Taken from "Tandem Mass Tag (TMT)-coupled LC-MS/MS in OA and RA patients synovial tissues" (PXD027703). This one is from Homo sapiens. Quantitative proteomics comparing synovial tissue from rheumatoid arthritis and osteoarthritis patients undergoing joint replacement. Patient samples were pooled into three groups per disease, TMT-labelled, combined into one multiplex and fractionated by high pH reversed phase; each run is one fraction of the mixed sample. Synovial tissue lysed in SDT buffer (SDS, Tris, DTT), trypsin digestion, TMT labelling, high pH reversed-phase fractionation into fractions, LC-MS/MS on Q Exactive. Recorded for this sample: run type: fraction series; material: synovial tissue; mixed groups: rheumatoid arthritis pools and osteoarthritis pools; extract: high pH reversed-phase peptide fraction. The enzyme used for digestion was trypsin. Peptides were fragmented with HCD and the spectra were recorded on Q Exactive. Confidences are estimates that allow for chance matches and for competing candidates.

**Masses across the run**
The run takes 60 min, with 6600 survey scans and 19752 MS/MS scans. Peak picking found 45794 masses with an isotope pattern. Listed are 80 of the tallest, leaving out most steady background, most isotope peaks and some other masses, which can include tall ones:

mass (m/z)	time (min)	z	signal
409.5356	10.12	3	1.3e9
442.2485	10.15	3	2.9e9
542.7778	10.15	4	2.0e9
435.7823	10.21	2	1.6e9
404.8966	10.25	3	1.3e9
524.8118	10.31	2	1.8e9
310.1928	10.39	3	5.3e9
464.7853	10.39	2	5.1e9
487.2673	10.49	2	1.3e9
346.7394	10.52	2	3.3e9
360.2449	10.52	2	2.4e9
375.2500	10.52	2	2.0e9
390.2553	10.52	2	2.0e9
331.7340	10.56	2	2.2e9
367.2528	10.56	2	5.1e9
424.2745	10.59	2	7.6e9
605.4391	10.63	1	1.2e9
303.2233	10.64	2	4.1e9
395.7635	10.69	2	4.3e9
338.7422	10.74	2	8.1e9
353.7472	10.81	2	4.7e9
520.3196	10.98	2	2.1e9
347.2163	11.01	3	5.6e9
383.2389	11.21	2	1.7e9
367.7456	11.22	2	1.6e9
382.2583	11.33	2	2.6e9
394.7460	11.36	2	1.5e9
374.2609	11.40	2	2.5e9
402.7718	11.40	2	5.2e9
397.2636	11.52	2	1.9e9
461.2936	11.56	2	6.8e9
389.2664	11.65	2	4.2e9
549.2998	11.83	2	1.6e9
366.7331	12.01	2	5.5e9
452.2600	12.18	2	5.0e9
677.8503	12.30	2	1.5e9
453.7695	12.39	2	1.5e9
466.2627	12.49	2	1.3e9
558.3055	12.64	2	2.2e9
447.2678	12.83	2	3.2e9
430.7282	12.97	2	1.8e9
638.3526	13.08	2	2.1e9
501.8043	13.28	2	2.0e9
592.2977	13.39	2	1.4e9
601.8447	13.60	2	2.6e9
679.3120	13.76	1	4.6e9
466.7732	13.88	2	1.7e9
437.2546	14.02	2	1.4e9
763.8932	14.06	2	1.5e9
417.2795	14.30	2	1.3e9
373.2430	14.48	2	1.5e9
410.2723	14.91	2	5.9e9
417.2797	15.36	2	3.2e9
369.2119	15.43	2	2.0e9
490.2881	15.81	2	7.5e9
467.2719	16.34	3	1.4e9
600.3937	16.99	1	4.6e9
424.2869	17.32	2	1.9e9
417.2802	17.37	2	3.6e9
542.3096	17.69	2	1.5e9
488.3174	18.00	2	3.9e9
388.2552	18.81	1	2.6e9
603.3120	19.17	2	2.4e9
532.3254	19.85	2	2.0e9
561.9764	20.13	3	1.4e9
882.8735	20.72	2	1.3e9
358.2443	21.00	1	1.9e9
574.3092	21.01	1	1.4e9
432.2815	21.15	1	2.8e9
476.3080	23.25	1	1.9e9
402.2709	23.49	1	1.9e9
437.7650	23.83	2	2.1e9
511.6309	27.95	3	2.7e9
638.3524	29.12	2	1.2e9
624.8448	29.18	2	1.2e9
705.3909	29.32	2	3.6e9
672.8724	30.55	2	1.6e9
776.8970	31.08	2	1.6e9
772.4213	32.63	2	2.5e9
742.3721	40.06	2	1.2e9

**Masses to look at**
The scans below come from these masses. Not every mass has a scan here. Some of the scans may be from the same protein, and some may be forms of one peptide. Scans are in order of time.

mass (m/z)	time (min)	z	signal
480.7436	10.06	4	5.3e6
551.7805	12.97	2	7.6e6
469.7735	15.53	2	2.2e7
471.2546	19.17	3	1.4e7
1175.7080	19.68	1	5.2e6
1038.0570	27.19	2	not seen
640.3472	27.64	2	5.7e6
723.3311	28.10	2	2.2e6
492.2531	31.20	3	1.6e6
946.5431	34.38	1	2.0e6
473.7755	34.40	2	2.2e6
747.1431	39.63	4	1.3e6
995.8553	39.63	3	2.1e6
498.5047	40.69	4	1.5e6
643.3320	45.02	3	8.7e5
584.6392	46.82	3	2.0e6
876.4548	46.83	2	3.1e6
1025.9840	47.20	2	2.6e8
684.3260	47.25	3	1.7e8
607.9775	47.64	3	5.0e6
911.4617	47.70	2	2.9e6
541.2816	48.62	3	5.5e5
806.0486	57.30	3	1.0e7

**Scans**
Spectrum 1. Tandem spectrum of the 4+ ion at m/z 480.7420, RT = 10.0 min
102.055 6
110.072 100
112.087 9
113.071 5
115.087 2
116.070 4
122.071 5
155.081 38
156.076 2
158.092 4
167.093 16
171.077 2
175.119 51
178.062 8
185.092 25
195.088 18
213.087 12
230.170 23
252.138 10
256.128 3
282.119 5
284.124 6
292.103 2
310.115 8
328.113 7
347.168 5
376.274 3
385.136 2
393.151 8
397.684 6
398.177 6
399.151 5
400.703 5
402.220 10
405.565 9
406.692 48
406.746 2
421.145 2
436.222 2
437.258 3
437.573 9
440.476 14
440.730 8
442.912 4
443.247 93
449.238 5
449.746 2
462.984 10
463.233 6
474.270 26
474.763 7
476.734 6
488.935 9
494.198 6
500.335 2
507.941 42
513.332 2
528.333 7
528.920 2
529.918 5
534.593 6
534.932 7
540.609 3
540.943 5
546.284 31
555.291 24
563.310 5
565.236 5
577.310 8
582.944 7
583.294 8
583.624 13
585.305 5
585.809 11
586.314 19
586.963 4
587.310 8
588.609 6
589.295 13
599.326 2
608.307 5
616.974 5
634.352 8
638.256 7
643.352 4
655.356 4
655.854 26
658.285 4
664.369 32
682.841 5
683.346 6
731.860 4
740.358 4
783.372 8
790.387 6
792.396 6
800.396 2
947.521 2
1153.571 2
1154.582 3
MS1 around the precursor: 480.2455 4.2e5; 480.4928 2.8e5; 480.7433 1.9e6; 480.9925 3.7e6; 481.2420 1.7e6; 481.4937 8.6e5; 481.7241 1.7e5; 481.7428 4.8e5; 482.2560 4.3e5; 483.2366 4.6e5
Suggested sequence: unassigned

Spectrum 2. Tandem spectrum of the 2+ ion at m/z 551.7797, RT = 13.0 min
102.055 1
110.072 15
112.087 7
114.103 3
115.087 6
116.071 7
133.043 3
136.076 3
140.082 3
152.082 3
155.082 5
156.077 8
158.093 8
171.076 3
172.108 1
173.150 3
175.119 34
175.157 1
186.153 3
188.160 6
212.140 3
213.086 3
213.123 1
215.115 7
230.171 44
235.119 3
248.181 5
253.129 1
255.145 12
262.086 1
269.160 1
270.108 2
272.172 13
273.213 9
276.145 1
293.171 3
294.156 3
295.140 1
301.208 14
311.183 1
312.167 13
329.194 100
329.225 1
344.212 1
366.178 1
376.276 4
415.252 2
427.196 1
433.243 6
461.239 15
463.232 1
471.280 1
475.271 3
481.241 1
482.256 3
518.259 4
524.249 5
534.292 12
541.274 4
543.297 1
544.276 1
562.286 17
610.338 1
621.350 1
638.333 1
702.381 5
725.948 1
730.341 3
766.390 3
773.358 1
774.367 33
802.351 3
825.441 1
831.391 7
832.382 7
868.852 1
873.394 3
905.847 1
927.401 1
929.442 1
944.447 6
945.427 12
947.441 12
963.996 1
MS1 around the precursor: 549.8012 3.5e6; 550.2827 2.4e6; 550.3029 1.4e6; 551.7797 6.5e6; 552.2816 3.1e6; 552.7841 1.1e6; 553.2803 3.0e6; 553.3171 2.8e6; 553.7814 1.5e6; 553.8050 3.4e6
Suggested sequence: (tmt)-AC(cam)TPDGPR (confidence 99%)
From: von Willebrand factor A domain-containing protein 1 (VWA1, Q6PCB0)
Identified fragments: imm R-NH3 at 112.087; imm C(cam) at 133.043; internal GP at 155.082; y(1)-NH3 at 158.093; y(1) at 175.119; internal PD at 213.086; cleaved tag at 230.171; y(2)-NH3 at 255.145; internal C(cam)T at 262.086; internal PDG at 270.108; y(2) at 272.172; a(1) at 273.213; b(1) at 301.208; y(3)-H2O at 311.183; y(3)-NH3 at 312.167; y(3) at 329.194; y(4)-NH3 at 427.196; a(2) at 433.243; b(2) at 461.239; y(5)-NH3 at 524.249; a(3) at 534.292; y(5) at 541.274; b(3)-H2O at 544.276; b(3) at 562.286; b(5) at 774.367; y(7) at 802.351; b(6) at 831.391

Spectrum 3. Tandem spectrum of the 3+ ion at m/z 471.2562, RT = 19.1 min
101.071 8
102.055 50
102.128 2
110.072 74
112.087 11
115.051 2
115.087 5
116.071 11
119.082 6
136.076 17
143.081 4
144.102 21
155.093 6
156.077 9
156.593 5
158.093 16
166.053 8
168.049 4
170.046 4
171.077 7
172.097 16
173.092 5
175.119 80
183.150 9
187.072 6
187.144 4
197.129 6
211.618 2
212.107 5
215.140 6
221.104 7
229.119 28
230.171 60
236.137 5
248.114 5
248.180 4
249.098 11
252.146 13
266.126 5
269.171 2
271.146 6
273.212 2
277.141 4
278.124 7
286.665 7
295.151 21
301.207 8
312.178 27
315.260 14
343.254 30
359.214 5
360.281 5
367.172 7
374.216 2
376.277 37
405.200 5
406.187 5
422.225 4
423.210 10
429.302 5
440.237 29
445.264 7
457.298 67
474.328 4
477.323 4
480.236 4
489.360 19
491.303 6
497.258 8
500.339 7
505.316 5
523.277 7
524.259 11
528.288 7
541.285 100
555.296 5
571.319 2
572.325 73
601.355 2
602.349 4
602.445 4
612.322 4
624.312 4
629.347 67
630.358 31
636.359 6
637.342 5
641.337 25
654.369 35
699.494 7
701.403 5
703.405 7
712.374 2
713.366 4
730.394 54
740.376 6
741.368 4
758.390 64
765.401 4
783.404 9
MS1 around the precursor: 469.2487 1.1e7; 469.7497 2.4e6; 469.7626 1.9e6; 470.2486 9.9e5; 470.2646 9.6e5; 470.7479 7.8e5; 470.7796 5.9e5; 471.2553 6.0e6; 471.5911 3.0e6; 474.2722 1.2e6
Suggested sequence: (tmt)-LNN(deam)GEITQHR (confidence 99%)
From: C4b-binding protein alpha chain (C4BPA, P04003)
Identified fragments: imm Q at 101.071; imm E at 102.055; imm H at 110.072; imm R-NH3 at 112.087; y(2)^2+ at 156.593; y(1)-NH3 at 158.093; y(1) at 175.119; internal GE at 187.072; internal IT-CO at 187.144; internal IT-H2O at 197.129; y(3)-NH3^2+ at 212.107; internal IT at 215.140; cleaved tag at 230.171; internal QH at 266.126; y(4)^2+ at 271.146; y(2)-NH3 at 295.151; y(2) at 312.178; a(1) at 315.260; b(1) at 343.254; internal TQH at 367.172; y(3)-H2O at 422.225; y(3)-NH3 at 423.210; a(2) at 429.302; y(3) at 440.237; b(2) at 457.298; y(4)-H2O at 523.277; y(4)-NH3 at 524.259; y(4) at 541.285; b(3)-NH3 at 555.296; b(3) at 572.325; a(4) at 601.355; b(4)-NH3 at 612.322; b(4) at 629.347; y(5)-H2O at 636.359; y(5)-NH3 at 637.342; y(5) at 654.369; a(5) at 730.394; b(5)-H2O at 740.376; b(5)-NH3 at 741.368; b(5) at 758.390; y(6)-H2O at 765.401

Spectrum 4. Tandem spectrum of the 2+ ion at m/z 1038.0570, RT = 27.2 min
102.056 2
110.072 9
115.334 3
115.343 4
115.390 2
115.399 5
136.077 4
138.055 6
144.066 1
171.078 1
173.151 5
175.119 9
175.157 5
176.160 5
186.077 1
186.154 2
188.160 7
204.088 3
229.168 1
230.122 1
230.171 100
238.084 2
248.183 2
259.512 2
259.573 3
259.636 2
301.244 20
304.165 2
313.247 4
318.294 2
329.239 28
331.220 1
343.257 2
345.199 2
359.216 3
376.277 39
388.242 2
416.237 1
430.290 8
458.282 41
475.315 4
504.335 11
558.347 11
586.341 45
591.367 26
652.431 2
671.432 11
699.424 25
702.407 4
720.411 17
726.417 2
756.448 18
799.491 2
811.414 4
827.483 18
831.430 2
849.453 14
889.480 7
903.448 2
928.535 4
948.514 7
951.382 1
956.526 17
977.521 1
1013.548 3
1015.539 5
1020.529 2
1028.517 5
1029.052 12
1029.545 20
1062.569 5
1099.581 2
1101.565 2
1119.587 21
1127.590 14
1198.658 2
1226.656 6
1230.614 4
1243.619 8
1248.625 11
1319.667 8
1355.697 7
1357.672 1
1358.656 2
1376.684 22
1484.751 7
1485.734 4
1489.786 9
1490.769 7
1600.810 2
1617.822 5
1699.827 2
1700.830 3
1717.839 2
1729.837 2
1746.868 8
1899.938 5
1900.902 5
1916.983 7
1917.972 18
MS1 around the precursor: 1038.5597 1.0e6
Suggested sequence: (tmt)-VEQLGAEGNVEESQK(tmt) (confidence 99%)
From: Putative RNA-binding protein Luc7-like 2 (LUC7L2, Q9Y383)
Identified fragments: imm E at 102.056; cleaved tag at 230.171; a(1) at 301.244; b(1) at 329.239; y(1) at 376.277; a(2) at 430.290; b(2) at 458.282; y(2) at 504.335; a(3) at 558.347; b(3) at 586.341; y(3) at 591.367; a(4) at 671.432; b(4) at 699.424; y(4)-H2O at 702.407; y(4) at 720.411; b(5) at 756.448; a(6) at 799.491; b(6) at 827.483; y(5) at 849.453; a(7) at 928.535; y(6) at 948.514; b(7) at 956.526; b(8) at 1013.548; prec-H2O^2+ at 1029.052; prec-NH3^2+ at 1029.545; y(7) at 1062.569; y(8)-H2O at 1101.565; y(8) at 1119.587; b(9) at 1127.590; a(10) at 1198.658; b(10) at 1226.656; y(9)-H2O at 1230.614; y(9) at 1248.625; y(10) at 1319.667; b(11) at 1355.697; y(11) at 1376.684; b(12) at 1484.751; y(12) at 1489.786; y(13)-NH3 at 1600.810; y(13) at 1617.822; b(14) at 1699.827; y(14)-NH3 at 1729.837; y(14) at 1746.868

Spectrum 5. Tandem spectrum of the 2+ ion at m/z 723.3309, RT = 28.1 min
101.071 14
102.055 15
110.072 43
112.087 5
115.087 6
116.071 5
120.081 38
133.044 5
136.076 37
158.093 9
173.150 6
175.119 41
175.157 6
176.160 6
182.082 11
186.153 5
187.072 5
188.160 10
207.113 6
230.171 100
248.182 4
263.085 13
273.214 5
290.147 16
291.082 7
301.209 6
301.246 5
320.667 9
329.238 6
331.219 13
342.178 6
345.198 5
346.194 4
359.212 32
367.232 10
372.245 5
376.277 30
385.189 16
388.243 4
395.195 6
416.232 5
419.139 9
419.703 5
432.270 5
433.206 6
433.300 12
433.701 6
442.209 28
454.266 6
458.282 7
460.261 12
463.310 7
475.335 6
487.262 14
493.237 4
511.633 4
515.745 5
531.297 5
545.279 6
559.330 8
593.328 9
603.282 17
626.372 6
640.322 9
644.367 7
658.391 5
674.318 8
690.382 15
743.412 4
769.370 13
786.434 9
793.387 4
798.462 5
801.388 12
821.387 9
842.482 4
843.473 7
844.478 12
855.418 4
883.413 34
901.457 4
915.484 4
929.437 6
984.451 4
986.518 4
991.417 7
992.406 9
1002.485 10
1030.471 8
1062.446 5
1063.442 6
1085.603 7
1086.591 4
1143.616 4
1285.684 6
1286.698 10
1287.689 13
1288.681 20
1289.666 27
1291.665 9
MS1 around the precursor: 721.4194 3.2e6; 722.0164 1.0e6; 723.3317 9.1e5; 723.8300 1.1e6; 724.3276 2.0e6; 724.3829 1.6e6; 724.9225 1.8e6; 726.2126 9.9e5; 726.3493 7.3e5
Suggested sequence: (tmt)-HSGEENFYAY (confidence 98%)
From: C4b-binding protein alpha chain (C4BPA, P04003)
Identified fragments: imm E at 102.055; imm H at 110.072; imm F at 120.081; imm Y at 136.076; y(1) at 182.082; cleaved tag at 230.171; b(1) at 367.232; b(5)^2+ at 385.189; b(6)-H2O^2+ at 433.206; b(6)-NH3^2+ at 433.701; b(6)^2+ at 442.209; b(2) at 454.266; b(7)^2+ at 515.745; b(4) at 640.322; b(5) at 769.370; a(6) at 855.418; b(6) at 883.413; y(8) at 992.406; a(7) at 1002.485; b(7) at 1030.471

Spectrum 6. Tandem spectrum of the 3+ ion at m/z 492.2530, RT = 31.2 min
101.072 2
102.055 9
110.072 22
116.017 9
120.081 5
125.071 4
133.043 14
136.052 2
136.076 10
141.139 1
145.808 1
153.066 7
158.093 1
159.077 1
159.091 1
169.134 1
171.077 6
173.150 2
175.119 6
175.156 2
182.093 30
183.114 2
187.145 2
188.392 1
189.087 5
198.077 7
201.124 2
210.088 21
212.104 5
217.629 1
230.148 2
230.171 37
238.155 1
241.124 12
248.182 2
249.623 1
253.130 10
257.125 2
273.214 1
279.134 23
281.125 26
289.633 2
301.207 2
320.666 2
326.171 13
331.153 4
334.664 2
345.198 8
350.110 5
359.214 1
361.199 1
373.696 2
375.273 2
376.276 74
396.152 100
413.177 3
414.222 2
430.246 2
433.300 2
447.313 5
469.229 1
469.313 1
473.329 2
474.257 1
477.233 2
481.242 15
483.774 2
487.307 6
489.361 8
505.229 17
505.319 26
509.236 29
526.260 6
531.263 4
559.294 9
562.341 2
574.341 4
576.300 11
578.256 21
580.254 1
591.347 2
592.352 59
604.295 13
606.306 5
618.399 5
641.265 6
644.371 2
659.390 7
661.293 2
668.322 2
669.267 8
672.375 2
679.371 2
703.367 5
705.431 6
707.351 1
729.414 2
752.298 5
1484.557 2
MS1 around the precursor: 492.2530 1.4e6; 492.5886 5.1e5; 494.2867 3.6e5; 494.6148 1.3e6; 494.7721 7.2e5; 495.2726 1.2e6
Suggested sequence: unassigned

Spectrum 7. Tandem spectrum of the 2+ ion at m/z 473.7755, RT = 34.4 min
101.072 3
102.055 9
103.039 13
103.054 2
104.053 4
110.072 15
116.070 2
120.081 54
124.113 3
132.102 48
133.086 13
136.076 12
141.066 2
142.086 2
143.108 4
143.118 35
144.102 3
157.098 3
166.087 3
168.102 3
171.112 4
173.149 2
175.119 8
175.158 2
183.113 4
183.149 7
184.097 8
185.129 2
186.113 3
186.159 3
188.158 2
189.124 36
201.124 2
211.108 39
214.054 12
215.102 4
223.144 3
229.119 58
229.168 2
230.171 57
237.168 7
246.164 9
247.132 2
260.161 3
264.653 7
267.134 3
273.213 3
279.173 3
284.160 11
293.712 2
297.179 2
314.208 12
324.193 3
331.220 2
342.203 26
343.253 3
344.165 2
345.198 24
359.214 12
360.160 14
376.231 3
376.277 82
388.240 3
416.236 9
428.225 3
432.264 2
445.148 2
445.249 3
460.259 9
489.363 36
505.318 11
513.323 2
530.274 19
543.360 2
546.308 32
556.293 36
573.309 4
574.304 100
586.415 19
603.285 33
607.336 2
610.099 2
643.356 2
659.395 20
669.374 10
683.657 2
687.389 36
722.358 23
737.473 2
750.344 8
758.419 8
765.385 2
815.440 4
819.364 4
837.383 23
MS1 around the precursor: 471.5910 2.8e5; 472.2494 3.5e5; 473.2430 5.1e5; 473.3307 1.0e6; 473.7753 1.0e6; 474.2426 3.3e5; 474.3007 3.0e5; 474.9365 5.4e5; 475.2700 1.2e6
Suggested sequence: (tmt)-DAGTIAGL (confidence 98%)
From: Heat shock cognate 71 kDa protein (HSPA8, P11142) (or a close relative)
Identified fragments: y(1) at 132.102; y(2)-H2O at 171.112; y(2) at 189.124; cleaved tag at 230.171; y(3) at 260.161; b(1) at 345.198; a(2) at 388.240; b(2) at 416.236; a(4) at 546.308; b(4)-H2O at 556.293; b(4) at 574.304; a(5) at 659.395; b(5)-H2O at 669.374; b(5) at 687.389; b(6) at 758.419; b(7) at 815.440

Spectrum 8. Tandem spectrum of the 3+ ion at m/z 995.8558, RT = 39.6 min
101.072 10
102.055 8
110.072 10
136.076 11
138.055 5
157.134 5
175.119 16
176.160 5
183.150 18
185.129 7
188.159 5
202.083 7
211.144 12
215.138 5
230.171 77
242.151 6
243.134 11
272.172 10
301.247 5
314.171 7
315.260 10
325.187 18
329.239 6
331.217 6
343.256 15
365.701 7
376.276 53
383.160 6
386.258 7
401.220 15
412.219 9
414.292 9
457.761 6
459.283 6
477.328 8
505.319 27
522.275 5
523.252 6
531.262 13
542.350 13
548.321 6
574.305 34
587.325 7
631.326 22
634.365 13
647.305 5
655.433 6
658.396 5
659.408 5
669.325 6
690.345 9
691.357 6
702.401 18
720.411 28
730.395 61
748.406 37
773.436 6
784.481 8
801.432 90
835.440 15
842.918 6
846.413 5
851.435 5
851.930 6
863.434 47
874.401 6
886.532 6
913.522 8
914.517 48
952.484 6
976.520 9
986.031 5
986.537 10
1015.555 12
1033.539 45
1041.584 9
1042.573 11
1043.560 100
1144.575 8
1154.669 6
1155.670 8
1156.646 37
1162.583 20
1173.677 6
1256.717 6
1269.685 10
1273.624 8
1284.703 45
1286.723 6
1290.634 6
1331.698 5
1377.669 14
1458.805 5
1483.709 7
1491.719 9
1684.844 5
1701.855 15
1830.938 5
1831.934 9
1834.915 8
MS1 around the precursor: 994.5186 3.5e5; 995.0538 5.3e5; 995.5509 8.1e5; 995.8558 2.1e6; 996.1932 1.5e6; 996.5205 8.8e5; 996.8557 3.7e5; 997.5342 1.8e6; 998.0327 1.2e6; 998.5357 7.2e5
Suggested sequence: (tmt)-TQDGVALEIQPLNSQEGIDNEEK(tmt) (confidence 99%)
From: Plasma membrane calcium-transporting ATPase 4 (ATP2B4, P23634)
Identified fragments: imm Q at 101.072; imm E at 102.055; internal AL-CO at 157.134; internal PL-CO at 183.150; internal AL at 185.129; internal NS at 202.083; internal PL at 211.144; internal LE-CO at 215.138; cleaved tag at 230.171; internal IQ at 242.151; internal LE at 243.134; internal ALE at 314.171; internal PLN at 325.187; b(1) at 331.217; y(4)-H2O^2+ at 365.701; y(1) at 376.276; internal PLNS at 412.219; y(2) at 505.319; b(3) at 574.305; b(4) at 631.326; y(3) at 634.365; internal PLNSQE at 669.325; a(5) at 702.401; b(5) at 730.395; y(4) at 748.406; a(6) at 773.436; b(6) at 801.432; y(13)-NH3^2+ at 842.918; y(5)-NH3 at 846.413; y(13)^2+ at 851.435; y(13)^2+ 13C at 851.930; y(5) at 863.434; b(7) at 914.517; y(6) at 976.520; y(7) at 1033.539; b(8) at 1043.560; y(8)-H2O at 1144.575; b(9) at 1156.646; y(8) at 1162.583; a(10) at 1256.717; y(9)-NH3 at 1273.624; b(10) at 1284.703; y(9) at 1290.634; y(10) at 1377.669; y(11) at 1491.719; y(13) at 1701.855

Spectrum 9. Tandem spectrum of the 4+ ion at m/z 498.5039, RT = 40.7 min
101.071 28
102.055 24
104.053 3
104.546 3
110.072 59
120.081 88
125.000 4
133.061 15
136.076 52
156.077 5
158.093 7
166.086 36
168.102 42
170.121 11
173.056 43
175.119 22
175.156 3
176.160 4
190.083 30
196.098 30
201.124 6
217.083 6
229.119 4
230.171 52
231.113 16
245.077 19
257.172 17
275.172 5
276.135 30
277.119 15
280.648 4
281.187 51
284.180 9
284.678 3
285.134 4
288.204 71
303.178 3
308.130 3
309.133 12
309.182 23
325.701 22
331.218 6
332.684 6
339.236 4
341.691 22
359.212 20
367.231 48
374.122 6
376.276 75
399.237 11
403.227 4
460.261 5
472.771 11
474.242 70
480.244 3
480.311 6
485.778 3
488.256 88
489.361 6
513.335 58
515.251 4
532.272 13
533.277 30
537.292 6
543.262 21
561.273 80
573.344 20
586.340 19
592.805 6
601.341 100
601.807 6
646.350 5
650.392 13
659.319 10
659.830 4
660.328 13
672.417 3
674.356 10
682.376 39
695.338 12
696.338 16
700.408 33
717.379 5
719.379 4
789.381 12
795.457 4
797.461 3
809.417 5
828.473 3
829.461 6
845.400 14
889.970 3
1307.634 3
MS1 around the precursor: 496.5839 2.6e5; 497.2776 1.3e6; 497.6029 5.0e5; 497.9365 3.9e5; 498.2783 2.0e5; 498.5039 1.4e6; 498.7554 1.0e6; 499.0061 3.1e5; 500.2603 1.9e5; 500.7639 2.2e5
Suggested sequence: (tmt)-EDSLDEEFFHHK(tmt) (confidence 99%)
From: Transport and Golgi organization protein 1 homolog (MIA3, Q5JRA6)
Identified fragments: imm E at 102.055; imm H at 110.072; imm F at 120.081; cleaved tag at 230.171; y(2)^2+ at 257.172; y(3)^2+ at 325.701; a(1) at 331.218; b(1) at 359.212; internal DEE at 374.122; y(1) at 376.276; y(4)^2+ at 399.237; y(5)^2+ at 472.771; b(2) at 474.242; y(2) at 513.335; a(3) at 533.277; y(6)^2+ at 537.292; b(3)-H2O at 543.262; b(3) at 561.273; y(7)-H2O^2+ at 592.805; y(7)^2+ at 601.807; y(3) at 650.392; y(8)^2+ at 659.319; b(4) at 674.356; b(5) at 789.381; y(4) at 797.461

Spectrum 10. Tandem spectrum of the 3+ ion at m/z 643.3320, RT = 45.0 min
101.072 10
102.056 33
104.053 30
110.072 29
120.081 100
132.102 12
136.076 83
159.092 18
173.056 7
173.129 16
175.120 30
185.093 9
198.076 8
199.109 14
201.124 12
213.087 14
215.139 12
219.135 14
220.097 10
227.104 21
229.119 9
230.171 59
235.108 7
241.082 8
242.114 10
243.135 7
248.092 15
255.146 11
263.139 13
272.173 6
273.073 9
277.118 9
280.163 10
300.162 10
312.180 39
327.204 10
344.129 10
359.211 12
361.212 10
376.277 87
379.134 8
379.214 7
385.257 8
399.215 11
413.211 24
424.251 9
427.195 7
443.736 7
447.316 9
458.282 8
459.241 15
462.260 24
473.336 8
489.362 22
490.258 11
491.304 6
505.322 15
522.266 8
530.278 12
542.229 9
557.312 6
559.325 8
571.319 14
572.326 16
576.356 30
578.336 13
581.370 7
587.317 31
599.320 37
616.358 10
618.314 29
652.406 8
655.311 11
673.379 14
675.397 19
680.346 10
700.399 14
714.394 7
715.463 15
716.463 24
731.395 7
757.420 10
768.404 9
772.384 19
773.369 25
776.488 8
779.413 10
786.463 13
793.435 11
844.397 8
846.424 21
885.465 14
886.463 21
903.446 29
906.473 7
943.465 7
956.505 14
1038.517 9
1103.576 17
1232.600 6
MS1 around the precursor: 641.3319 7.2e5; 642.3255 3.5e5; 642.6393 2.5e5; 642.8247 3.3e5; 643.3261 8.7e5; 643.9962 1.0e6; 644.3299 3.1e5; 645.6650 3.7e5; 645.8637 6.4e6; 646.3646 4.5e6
Suggested sequence: (tmt)-MTHPEFAIEEELPR (confidence 99%)
From: Plasma membrane calcium-transporting ATPase 4 (ATP2B4, P23634)
Identified fragments: imm E at 102.056; imm M at 104.053; imm H at 110.072; imm F at 120.081; y(1) at 175.120; cleaved tag at 230.171; y(2)-NH3 at 255.146; y(2) at 272.173; b(3)^2+ at 300.162; b(1) at 361.212; y(3) at 385.257; b(5)^2+ at 413.211; b(2) at 462.260; b(7)^2+ at 522.266; a(3) at 571.319; b(3) at 599.320; y(6) at 772.384; y(7) at 885.465; y(8) at 956.505; y(9) at 1103.576

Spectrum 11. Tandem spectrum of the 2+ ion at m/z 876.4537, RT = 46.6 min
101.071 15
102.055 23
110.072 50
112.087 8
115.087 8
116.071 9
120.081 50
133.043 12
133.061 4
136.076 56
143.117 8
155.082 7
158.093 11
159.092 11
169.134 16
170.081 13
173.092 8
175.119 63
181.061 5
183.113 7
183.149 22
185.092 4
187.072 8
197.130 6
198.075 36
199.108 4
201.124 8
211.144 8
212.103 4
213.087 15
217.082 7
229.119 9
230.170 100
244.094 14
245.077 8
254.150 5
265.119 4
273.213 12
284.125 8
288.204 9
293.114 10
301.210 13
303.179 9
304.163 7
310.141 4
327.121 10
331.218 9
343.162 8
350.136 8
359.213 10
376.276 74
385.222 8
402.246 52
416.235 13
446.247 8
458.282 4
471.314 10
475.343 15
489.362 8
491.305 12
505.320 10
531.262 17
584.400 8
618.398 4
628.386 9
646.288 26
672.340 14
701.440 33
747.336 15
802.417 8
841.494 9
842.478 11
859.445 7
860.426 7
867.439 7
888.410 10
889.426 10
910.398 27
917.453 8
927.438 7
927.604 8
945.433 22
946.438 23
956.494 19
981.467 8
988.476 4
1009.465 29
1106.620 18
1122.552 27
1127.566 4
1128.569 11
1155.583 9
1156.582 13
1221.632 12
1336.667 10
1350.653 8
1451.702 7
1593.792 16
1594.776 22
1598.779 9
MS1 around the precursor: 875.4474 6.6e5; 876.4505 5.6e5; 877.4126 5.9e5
Suggested sequence: (tmt)-ADDDTYVILDNLR (confidence 99%)
From: Glycoprotein-N-acetylgalactosamine 3-beta-galactosyltransferase 1 (C1GALT1, Q9NS00)
Identified fragments: imm R-NH3 at 112.087; imm Y at 136.076; y(1)-NH3 at 158.093; y(1) at 175.119; cleaved tag at 230.170; a(1) at 273.213; y(2) at 288.204; b(1) at 301.210; internal LDN at 343.162; y(3)-NH3 at 385.222; y(3) at 402.246; b(2) at 416.235; b(3) at 531.262; b(4) at 646.288; b(5) at 747.336; b(6) at 910.398; a(7) at 981.467; b(7) at 1009.465; y(9) at 1106.620; b(8) at 1122.552; y(11) at 1336.667; b(10) at 1350.653; y(12) at 1451.702

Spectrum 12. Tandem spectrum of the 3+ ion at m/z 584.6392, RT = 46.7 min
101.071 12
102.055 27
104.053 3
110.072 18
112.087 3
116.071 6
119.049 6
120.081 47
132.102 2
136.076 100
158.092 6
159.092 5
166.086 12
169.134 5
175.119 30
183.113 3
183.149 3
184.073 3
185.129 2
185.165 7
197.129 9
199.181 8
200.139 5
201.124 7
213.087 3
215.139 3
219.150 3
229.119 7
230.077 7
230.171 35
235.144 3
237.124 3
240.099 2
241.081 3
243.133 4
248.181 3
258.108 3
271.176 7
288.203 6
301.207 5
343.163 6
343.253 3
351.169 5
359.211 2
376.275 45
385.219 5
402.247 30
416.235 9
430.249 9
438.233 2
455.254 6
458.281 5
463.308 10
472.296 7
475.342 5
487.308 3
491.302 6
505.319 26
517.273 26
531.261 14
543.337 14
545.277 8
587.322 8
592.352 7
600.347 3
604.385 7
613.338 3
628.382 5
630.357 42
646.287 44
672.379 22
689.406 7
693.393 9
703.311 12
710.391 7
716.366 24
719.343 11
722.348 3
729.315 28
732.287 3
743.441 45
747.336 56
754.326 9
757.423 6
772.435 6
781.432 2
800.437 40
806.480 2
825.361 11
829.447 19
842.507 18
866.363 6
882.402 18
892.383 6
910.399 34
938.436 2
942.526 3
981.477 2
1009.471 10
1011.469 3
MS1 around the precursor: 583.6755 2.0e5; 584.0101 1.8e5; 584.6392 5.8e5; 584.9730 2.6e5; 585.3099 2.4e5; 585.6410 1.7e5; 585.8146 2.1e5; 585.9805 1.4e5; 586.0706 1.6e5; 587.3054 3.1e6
The same neutral mass as scan 11, in a different charge state and at about the same time. Shared peaks include scan 11's b(3), b(4), b(5), b(6), b(7), y(1), y(2) and y(3).
Suggested sequence: (tmt)-ADDDTYVILDNLR (confidence 99%)
From: Glycoprotein-N-acetylgalactosamine 3-beta-galactosyltransferase 1 (C1GALT1, Q9NS00)
Identified fragments: imm R-NH3 at 112.087; imm Y at 136.076; y(1)-NH3 at 158.092; y(1) at 175.119; internal LD-CO at 201.124; internal LD at 229.119; internal DN at 230.077; cleaved tag at 230.171; y(2)-NH3 at 271.176; y(2) at 288.203; b(1) at 301.207; internal LDN at 343.163; y(3)-NH3 at 385.219; y(3) at 402.247; b(2) at 416.235; y(4) at 517.273; b(3) at 531.261; y(5) at 630.357; b(4) at 646.287; a(5) at 719.343; y(6) at 743.441; b(5) at 747.336; y(7) at 842.507; a(6) at 882.402; b(6)-H2O at 892.383; b(6) at 910.399; a(7) at 981.477; b(7) at 1009.471

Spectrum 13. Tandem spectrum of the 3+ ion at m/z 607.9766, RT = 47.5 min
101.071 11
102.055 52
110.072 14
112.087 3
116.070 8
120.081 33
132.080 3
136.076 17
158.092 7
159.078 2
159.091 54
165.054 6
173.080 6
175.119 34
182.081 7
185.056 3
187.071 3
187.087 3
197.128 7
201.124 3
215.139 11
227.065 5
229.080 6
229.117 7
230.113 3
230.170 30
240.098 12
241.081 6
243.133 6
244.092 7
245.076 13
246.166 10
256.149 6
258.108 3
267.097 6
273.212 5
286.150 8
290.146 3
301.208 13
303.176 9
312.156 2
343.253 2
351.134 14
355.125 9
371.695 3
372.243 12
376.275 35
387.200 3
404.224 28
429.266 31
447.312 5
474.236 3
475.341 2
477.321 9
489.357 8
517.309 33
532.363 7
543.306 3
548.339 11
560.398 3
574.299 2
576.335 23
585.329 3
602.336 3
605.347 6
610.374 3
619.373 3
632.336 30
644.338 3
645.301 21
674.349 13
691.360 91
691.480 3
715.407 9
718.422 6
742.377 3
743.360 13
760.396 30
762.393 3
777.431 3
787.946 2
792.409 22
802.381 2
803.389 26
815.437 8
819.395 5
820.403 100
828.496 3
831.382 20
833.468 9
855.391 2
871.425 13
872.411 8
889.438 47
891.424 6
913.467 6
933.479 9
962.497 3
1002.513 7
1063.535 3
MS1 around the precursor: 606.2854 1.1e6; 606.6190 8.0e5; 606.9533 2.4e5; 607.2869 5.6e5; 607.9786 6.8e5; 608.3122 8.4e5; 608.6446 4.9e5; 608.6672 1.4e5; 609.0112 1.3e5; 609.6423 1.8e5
Suggested sequence: (tmt)-AAGFDEIEQDLTQR (confidence 99%)
From: Antiviral innate immune response receptor RIG-I (RIGI, O95786)
Identified fragments: imm Q at 101.071; imm E at 102.055; imm R-NH3 at 112.087; imm F at 120.081; y(1)-NH3 at 158.092; y(1) at 175.119; internal LT-H2O at 197.128; internal DL-CO at 201.124; internal LT at 215.139; internal DE-H2O at 227.065; internal DL at 229.117; internal TQ at 230.113; cleaved tag at 230.170; internal EQ-H2O at 240.098; internal EI at 243.133; internal QD at 244.092; internal DE at 245.076; internal EQ at 258.108; a(1) at 273.212; y(2)-NH3 at 286.150; b(1) at 301.208; y(2) at 303.176; y(6)-H2O^2+ at 371.695; b(2) at 372.243; y(3)-NH3 at 387.200; y(3) at 404.224; b(3) at 429.266; y(4) at 517.309; a(4) at 548.339; b(4) at 576.335; y(5) at 632.336; b(5) at 691.360; y(6)-H2O at 742.377; y(6)-NH3 at 743.360; y(6) at 760.396; a(6) at 792.409; b(6) at 820.403; y(7)-H2O at 871.425; y(7)-NH3 at 872.411; y(7) at 889.438; b(7) at 933.479; y(8) at 1002.513

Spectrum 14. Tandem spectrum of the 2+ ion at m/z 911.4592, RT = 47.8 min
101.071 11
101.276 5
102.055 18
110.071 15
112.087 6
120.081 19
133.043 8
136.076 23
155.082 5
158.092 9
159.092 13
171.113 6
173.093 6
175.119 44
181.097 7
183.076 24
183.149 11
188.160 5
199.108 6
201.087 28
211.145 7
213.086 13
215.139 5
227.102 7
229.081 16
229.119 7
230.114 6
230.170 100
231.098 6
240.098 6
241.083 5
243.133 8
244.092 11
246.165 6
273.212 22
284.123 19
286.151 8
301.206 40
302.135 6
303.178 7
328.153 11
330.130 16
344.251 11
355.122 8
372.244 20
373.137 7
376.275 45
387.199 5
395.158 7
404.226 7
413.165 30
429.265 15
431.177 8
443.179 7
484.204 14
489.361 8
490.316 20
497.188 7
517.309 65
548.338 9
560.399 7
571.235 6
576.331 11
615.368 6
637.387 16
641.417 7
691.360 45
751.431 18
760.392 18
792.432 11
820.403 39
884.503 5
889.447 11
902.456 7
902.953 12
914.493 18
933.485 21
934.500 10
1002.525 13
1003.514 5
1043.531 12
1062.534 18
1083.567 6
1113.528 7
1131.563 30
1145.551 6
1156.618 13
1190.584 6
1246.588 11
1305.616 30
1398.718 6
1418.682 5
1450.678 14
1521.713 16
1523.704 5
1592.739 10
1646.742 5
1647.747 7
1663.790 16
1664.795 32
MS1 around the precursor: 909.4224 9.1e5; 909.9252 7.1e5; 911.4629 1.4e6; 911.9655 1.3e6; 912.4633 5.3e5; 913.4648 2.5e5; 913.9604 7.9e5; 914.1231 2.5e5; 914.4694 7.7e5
The same neutral mass as scan 13, at another charge and at about the same time. Recurring here: that scan's b(6), b(7), y(1), y(2), y(3), y(4), y(6) and y(8).
Suggested sequence: (tmt)-AAGFDEIEQDLTQR (confidence 90%)
From: Antiviral innate immune response receptor RIG-I (RIGI, O95786)
Identified fragments: imm Q at 101.071; imm E at 102.055; imm R-NH3 at 112.087; imm F at 120.081; y(1)-NH3 at 158.092; y(1) at 175.119; internal LT at 215.139; internal DL at 229.119; internal TQ at 230.114; cleaved tag at 230.170; internal EI at 243.133; internal QD at 244.092; a(1) at 273.212; y(2)-NH3 at 286.151; b(1) at 301.206; y(2) at 303.178; a(2) at 344.251; internal EQD-H2O at 355.122; b(2) at 372.244; internal EQD at 373.137; y(3)-NH3 at 387.199; y(3) at 404.226; b(3) at 429.265; y(4) at 517.309; a(4) at 548.338; b(4) at 576.331; b(5) at 691.360; y(6) at 760.392; b(6) at 820.403; prec-H2O^2+ at 902.456; prec-NH3^2+ at 902.953; b(7) at 933.485; y(8) at 1002.525; b(8) at 1062.534; y(9) at 1131.563; b(9) at 1190.584; y(10) at 1246.588; b(10) at 1305.616; b(11) at 1418.682; y(12) at 1450.678; y(13) at 1521.713

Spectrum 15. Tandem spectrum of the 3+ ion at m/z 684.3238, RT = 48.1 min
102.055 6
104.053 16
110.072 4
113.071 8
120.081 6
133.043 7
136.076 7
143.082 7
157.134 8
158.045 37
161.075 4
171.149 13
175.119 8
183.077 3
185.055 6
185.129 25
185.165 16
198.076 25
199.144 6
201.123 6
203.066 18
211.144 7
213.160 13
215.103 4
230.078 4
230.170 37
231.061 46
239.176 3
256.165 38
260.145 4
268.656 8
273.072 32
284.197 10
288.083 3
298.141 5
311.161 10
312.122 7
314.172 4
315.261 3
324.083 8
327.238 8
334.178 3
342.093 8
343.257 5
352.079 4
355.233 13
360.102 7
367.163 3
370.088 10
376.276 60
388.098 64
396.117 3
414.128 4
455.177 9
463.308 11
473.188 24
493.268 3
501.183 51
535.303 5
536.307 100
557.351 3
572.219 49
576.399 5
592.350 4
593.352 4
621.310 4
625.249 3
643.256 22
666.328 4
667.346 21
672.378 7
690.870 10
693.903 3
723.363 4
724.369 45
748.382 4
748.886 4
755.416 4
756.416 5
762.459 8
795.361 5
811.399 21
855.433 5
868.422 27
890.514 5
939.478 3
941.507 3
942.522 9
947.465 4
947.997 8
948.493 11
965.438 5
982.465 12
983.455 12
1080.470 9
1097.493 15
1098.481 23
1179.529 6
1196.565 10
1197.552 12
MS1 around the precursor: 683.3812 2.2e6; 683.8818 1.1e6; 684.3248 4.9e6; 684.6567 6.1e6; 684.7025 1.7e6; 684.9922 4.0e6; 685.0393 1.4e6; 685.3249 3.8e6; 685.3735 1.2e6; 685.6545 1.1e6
Suggested sequence: (ac)-DDDIAALVVDNGSGMC(cam)K(tmt) (confidence 99%)
From: Actin, cytoplasmic 1 (ACTB, P60709)
Identified fragments: imm M at 104.053; imm C(cam) at 133.043; internal AA at 143.082; internal IA-CO at 157.134; b(1) at 158.045; internal VV-CO at 171.149; internal IA at 185.129; internal LV-CO at 185.165; internal VV at 199.144; internal DD-CO at 203.066; internal LV at 213.160; internal VD at 215.103; internal DN at 230.078; cleaved tag at 230.170; internal DD at 231.061; internal IAA at 256.165; y(2)-NH3^2+ at 260.145; y(2)^2+ at 268.656; b(2) at 273.072; internal ALV at 284.197; internal VVD at 314.172; y(3)^2+ at 334.178; internal AALV at 355.233; a(3) at 360.102; b(3)-H2O at 370.088; y(1) at 376.276; b(3) at 388.098; a(4) at 473.188; b(4) at 501.183; y(2) at 536.307; b(5) at 572.219; b(6)-H2O at 625.249; b(6) at 643.256; y(3) at 667.346; y(4) at 724.369; y(5) at 811.399; y(6) at 868.422; y(16)^2+ at 947.465; y(7)-NH3 at 965.438; y(7) at 982.465; y(8)-NH3 at 1080.470; y(8) at 1097.493; y(9)-NH3 at 1179.529; y(9) at 1196.565

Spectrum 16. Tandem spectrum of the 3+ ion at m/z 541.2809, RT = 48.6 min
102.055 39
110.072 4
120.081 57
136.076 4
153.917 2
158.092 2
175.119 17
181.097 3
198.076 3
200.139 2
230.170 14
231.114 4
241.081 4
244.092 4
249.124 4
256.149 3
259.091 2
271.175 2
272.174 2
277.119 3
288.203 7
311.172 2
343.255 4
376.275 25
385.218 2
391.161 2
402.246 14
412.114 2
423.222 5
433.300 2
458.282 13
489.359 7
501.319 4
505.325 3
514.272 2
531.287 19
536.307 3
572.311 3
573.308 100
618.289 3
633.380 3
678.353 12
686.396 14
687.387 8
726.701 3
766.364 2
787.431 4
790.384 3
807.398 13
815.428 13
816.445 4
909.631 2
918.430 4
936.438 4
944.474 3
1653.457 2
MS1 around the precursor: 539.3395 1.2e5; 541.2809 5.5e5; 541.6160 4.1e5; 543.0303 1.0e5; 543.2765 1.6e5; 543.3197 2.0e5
Suggested sequence: (tmt)-LDDIEEFENIR (confidence 99%)
From: Anaphase-promoting complex subunit CDC26 (CDC26, Q8NHZ8)
Identified fragments: imm E at 102.055; imm F at 120.081; y(1)-NH3 at 158.092; y(1) at 175.119; cleaved tag at 230.170; internal EE-H2O at 241.081; internal EN at 244.092; internal EF-CO at 249.124; internal EE at 259.091; y(2)-NH3 at 271.175; internal EF at 277.119; y(2) at 288.203; b(1) at 343.255; y(3)-NH3 at 385.218; internal FEN at 391.161; y(3) at 402.246; b(2) at 458.282; y(4) at 531.287; b(3) at 573.308; y(5) at 678.353; b(4) at 686.396; y(6)-NH3 at 790.384; y(6) at 807.398; b(5) at 815.428; y(7)-H2O at 918.430; y(7) at 936.438; b(6) at 944.474

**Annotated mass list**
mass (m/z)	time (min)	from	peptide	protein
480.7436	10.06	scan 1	no label	-
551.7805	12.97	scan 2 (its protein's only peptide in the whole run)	(tmt)-AC(cam)TPDGPR	VWA1 (rests on one peptide)
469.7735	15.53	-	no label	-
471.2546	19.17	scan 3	(tmt)-LNN(deam)GEITQHR	C4BPA
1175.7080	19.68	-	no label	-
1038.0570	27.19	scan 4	(tmt)-VEQLGAEGNVEESQK(tmt)	LUC7L2
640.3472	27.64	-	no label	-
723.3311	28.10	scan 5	(tmt)-HSGEENFYAY	C4BPA
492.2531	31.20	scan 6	no label	-
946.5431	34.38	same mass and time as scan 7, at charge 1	(tmt)-DAGTIAGL	HSPA8 (or a close relative)
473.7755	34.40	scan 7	(tmt)-DAGTIAGL	HSPA8 (or a close relative)
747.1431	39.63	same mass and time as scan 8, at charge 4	(tmt)-TQDGVALEIQPLNSQEGIDNEEK(tmt)	ATP2B4
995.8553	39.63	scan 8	(tmt)-TQDGVALEIQPLNSQEGIDNEEK(tmt)	ATP2B4
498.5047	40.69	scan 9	(tmt)-EDSLDEEFFHHK(tmt)	MIA3
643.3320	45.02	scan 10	(tmt)-MTHPEFAIEEELPR	ATP2B4
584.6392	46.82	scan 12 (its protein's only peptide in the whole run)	(tmt)-ADDDTYVILDNLR	C1GALT1 (rests on one peptide)
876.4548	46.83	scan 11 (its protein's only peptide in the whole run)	(tmt)-ADDDTYVILDNLR	C1GALT1 (rests on one peptide)
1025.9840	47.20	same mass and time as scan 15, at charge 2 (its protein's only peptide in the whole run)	(ac)-DDDIAALVVDNGSGMC(cam)K(tmt)	ACTB (rests on one peptide)
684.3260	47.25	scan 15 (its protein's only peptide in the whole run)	(ac)-DDDIAALVVDNGSGMC(cam)K(tmt)	ACTB (rests on one peptide)
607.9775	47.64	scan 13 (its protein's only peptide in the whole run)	(tmt)-AAGFDEIEQDLTQR	RIGI (rests on one peptide)
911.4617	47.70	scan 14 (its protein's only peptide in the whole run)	(tmt)-AAGFDEIEQDLTQR	RIGI (rests on one peptide)
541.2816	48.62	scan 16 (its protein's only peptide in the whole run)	(tmt)-LDDIEEFENIR	CDC26 (rests on one peptide)
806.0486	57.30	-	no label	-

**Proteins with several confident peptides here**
- Scans 3 and 5: 2 peptides of C4b-binding protein alpha chain (C4BPA, P04003). These scans cover residues 186-195 and 370-379 of its 597 residues.
- Scans 8 and 10: 2 peptides of Plasma membrane calcium-transporting ATPase 4 (ATP2B4, P23634). These scans cover residues 315-337 and 1167-1180 of its 1241 residues.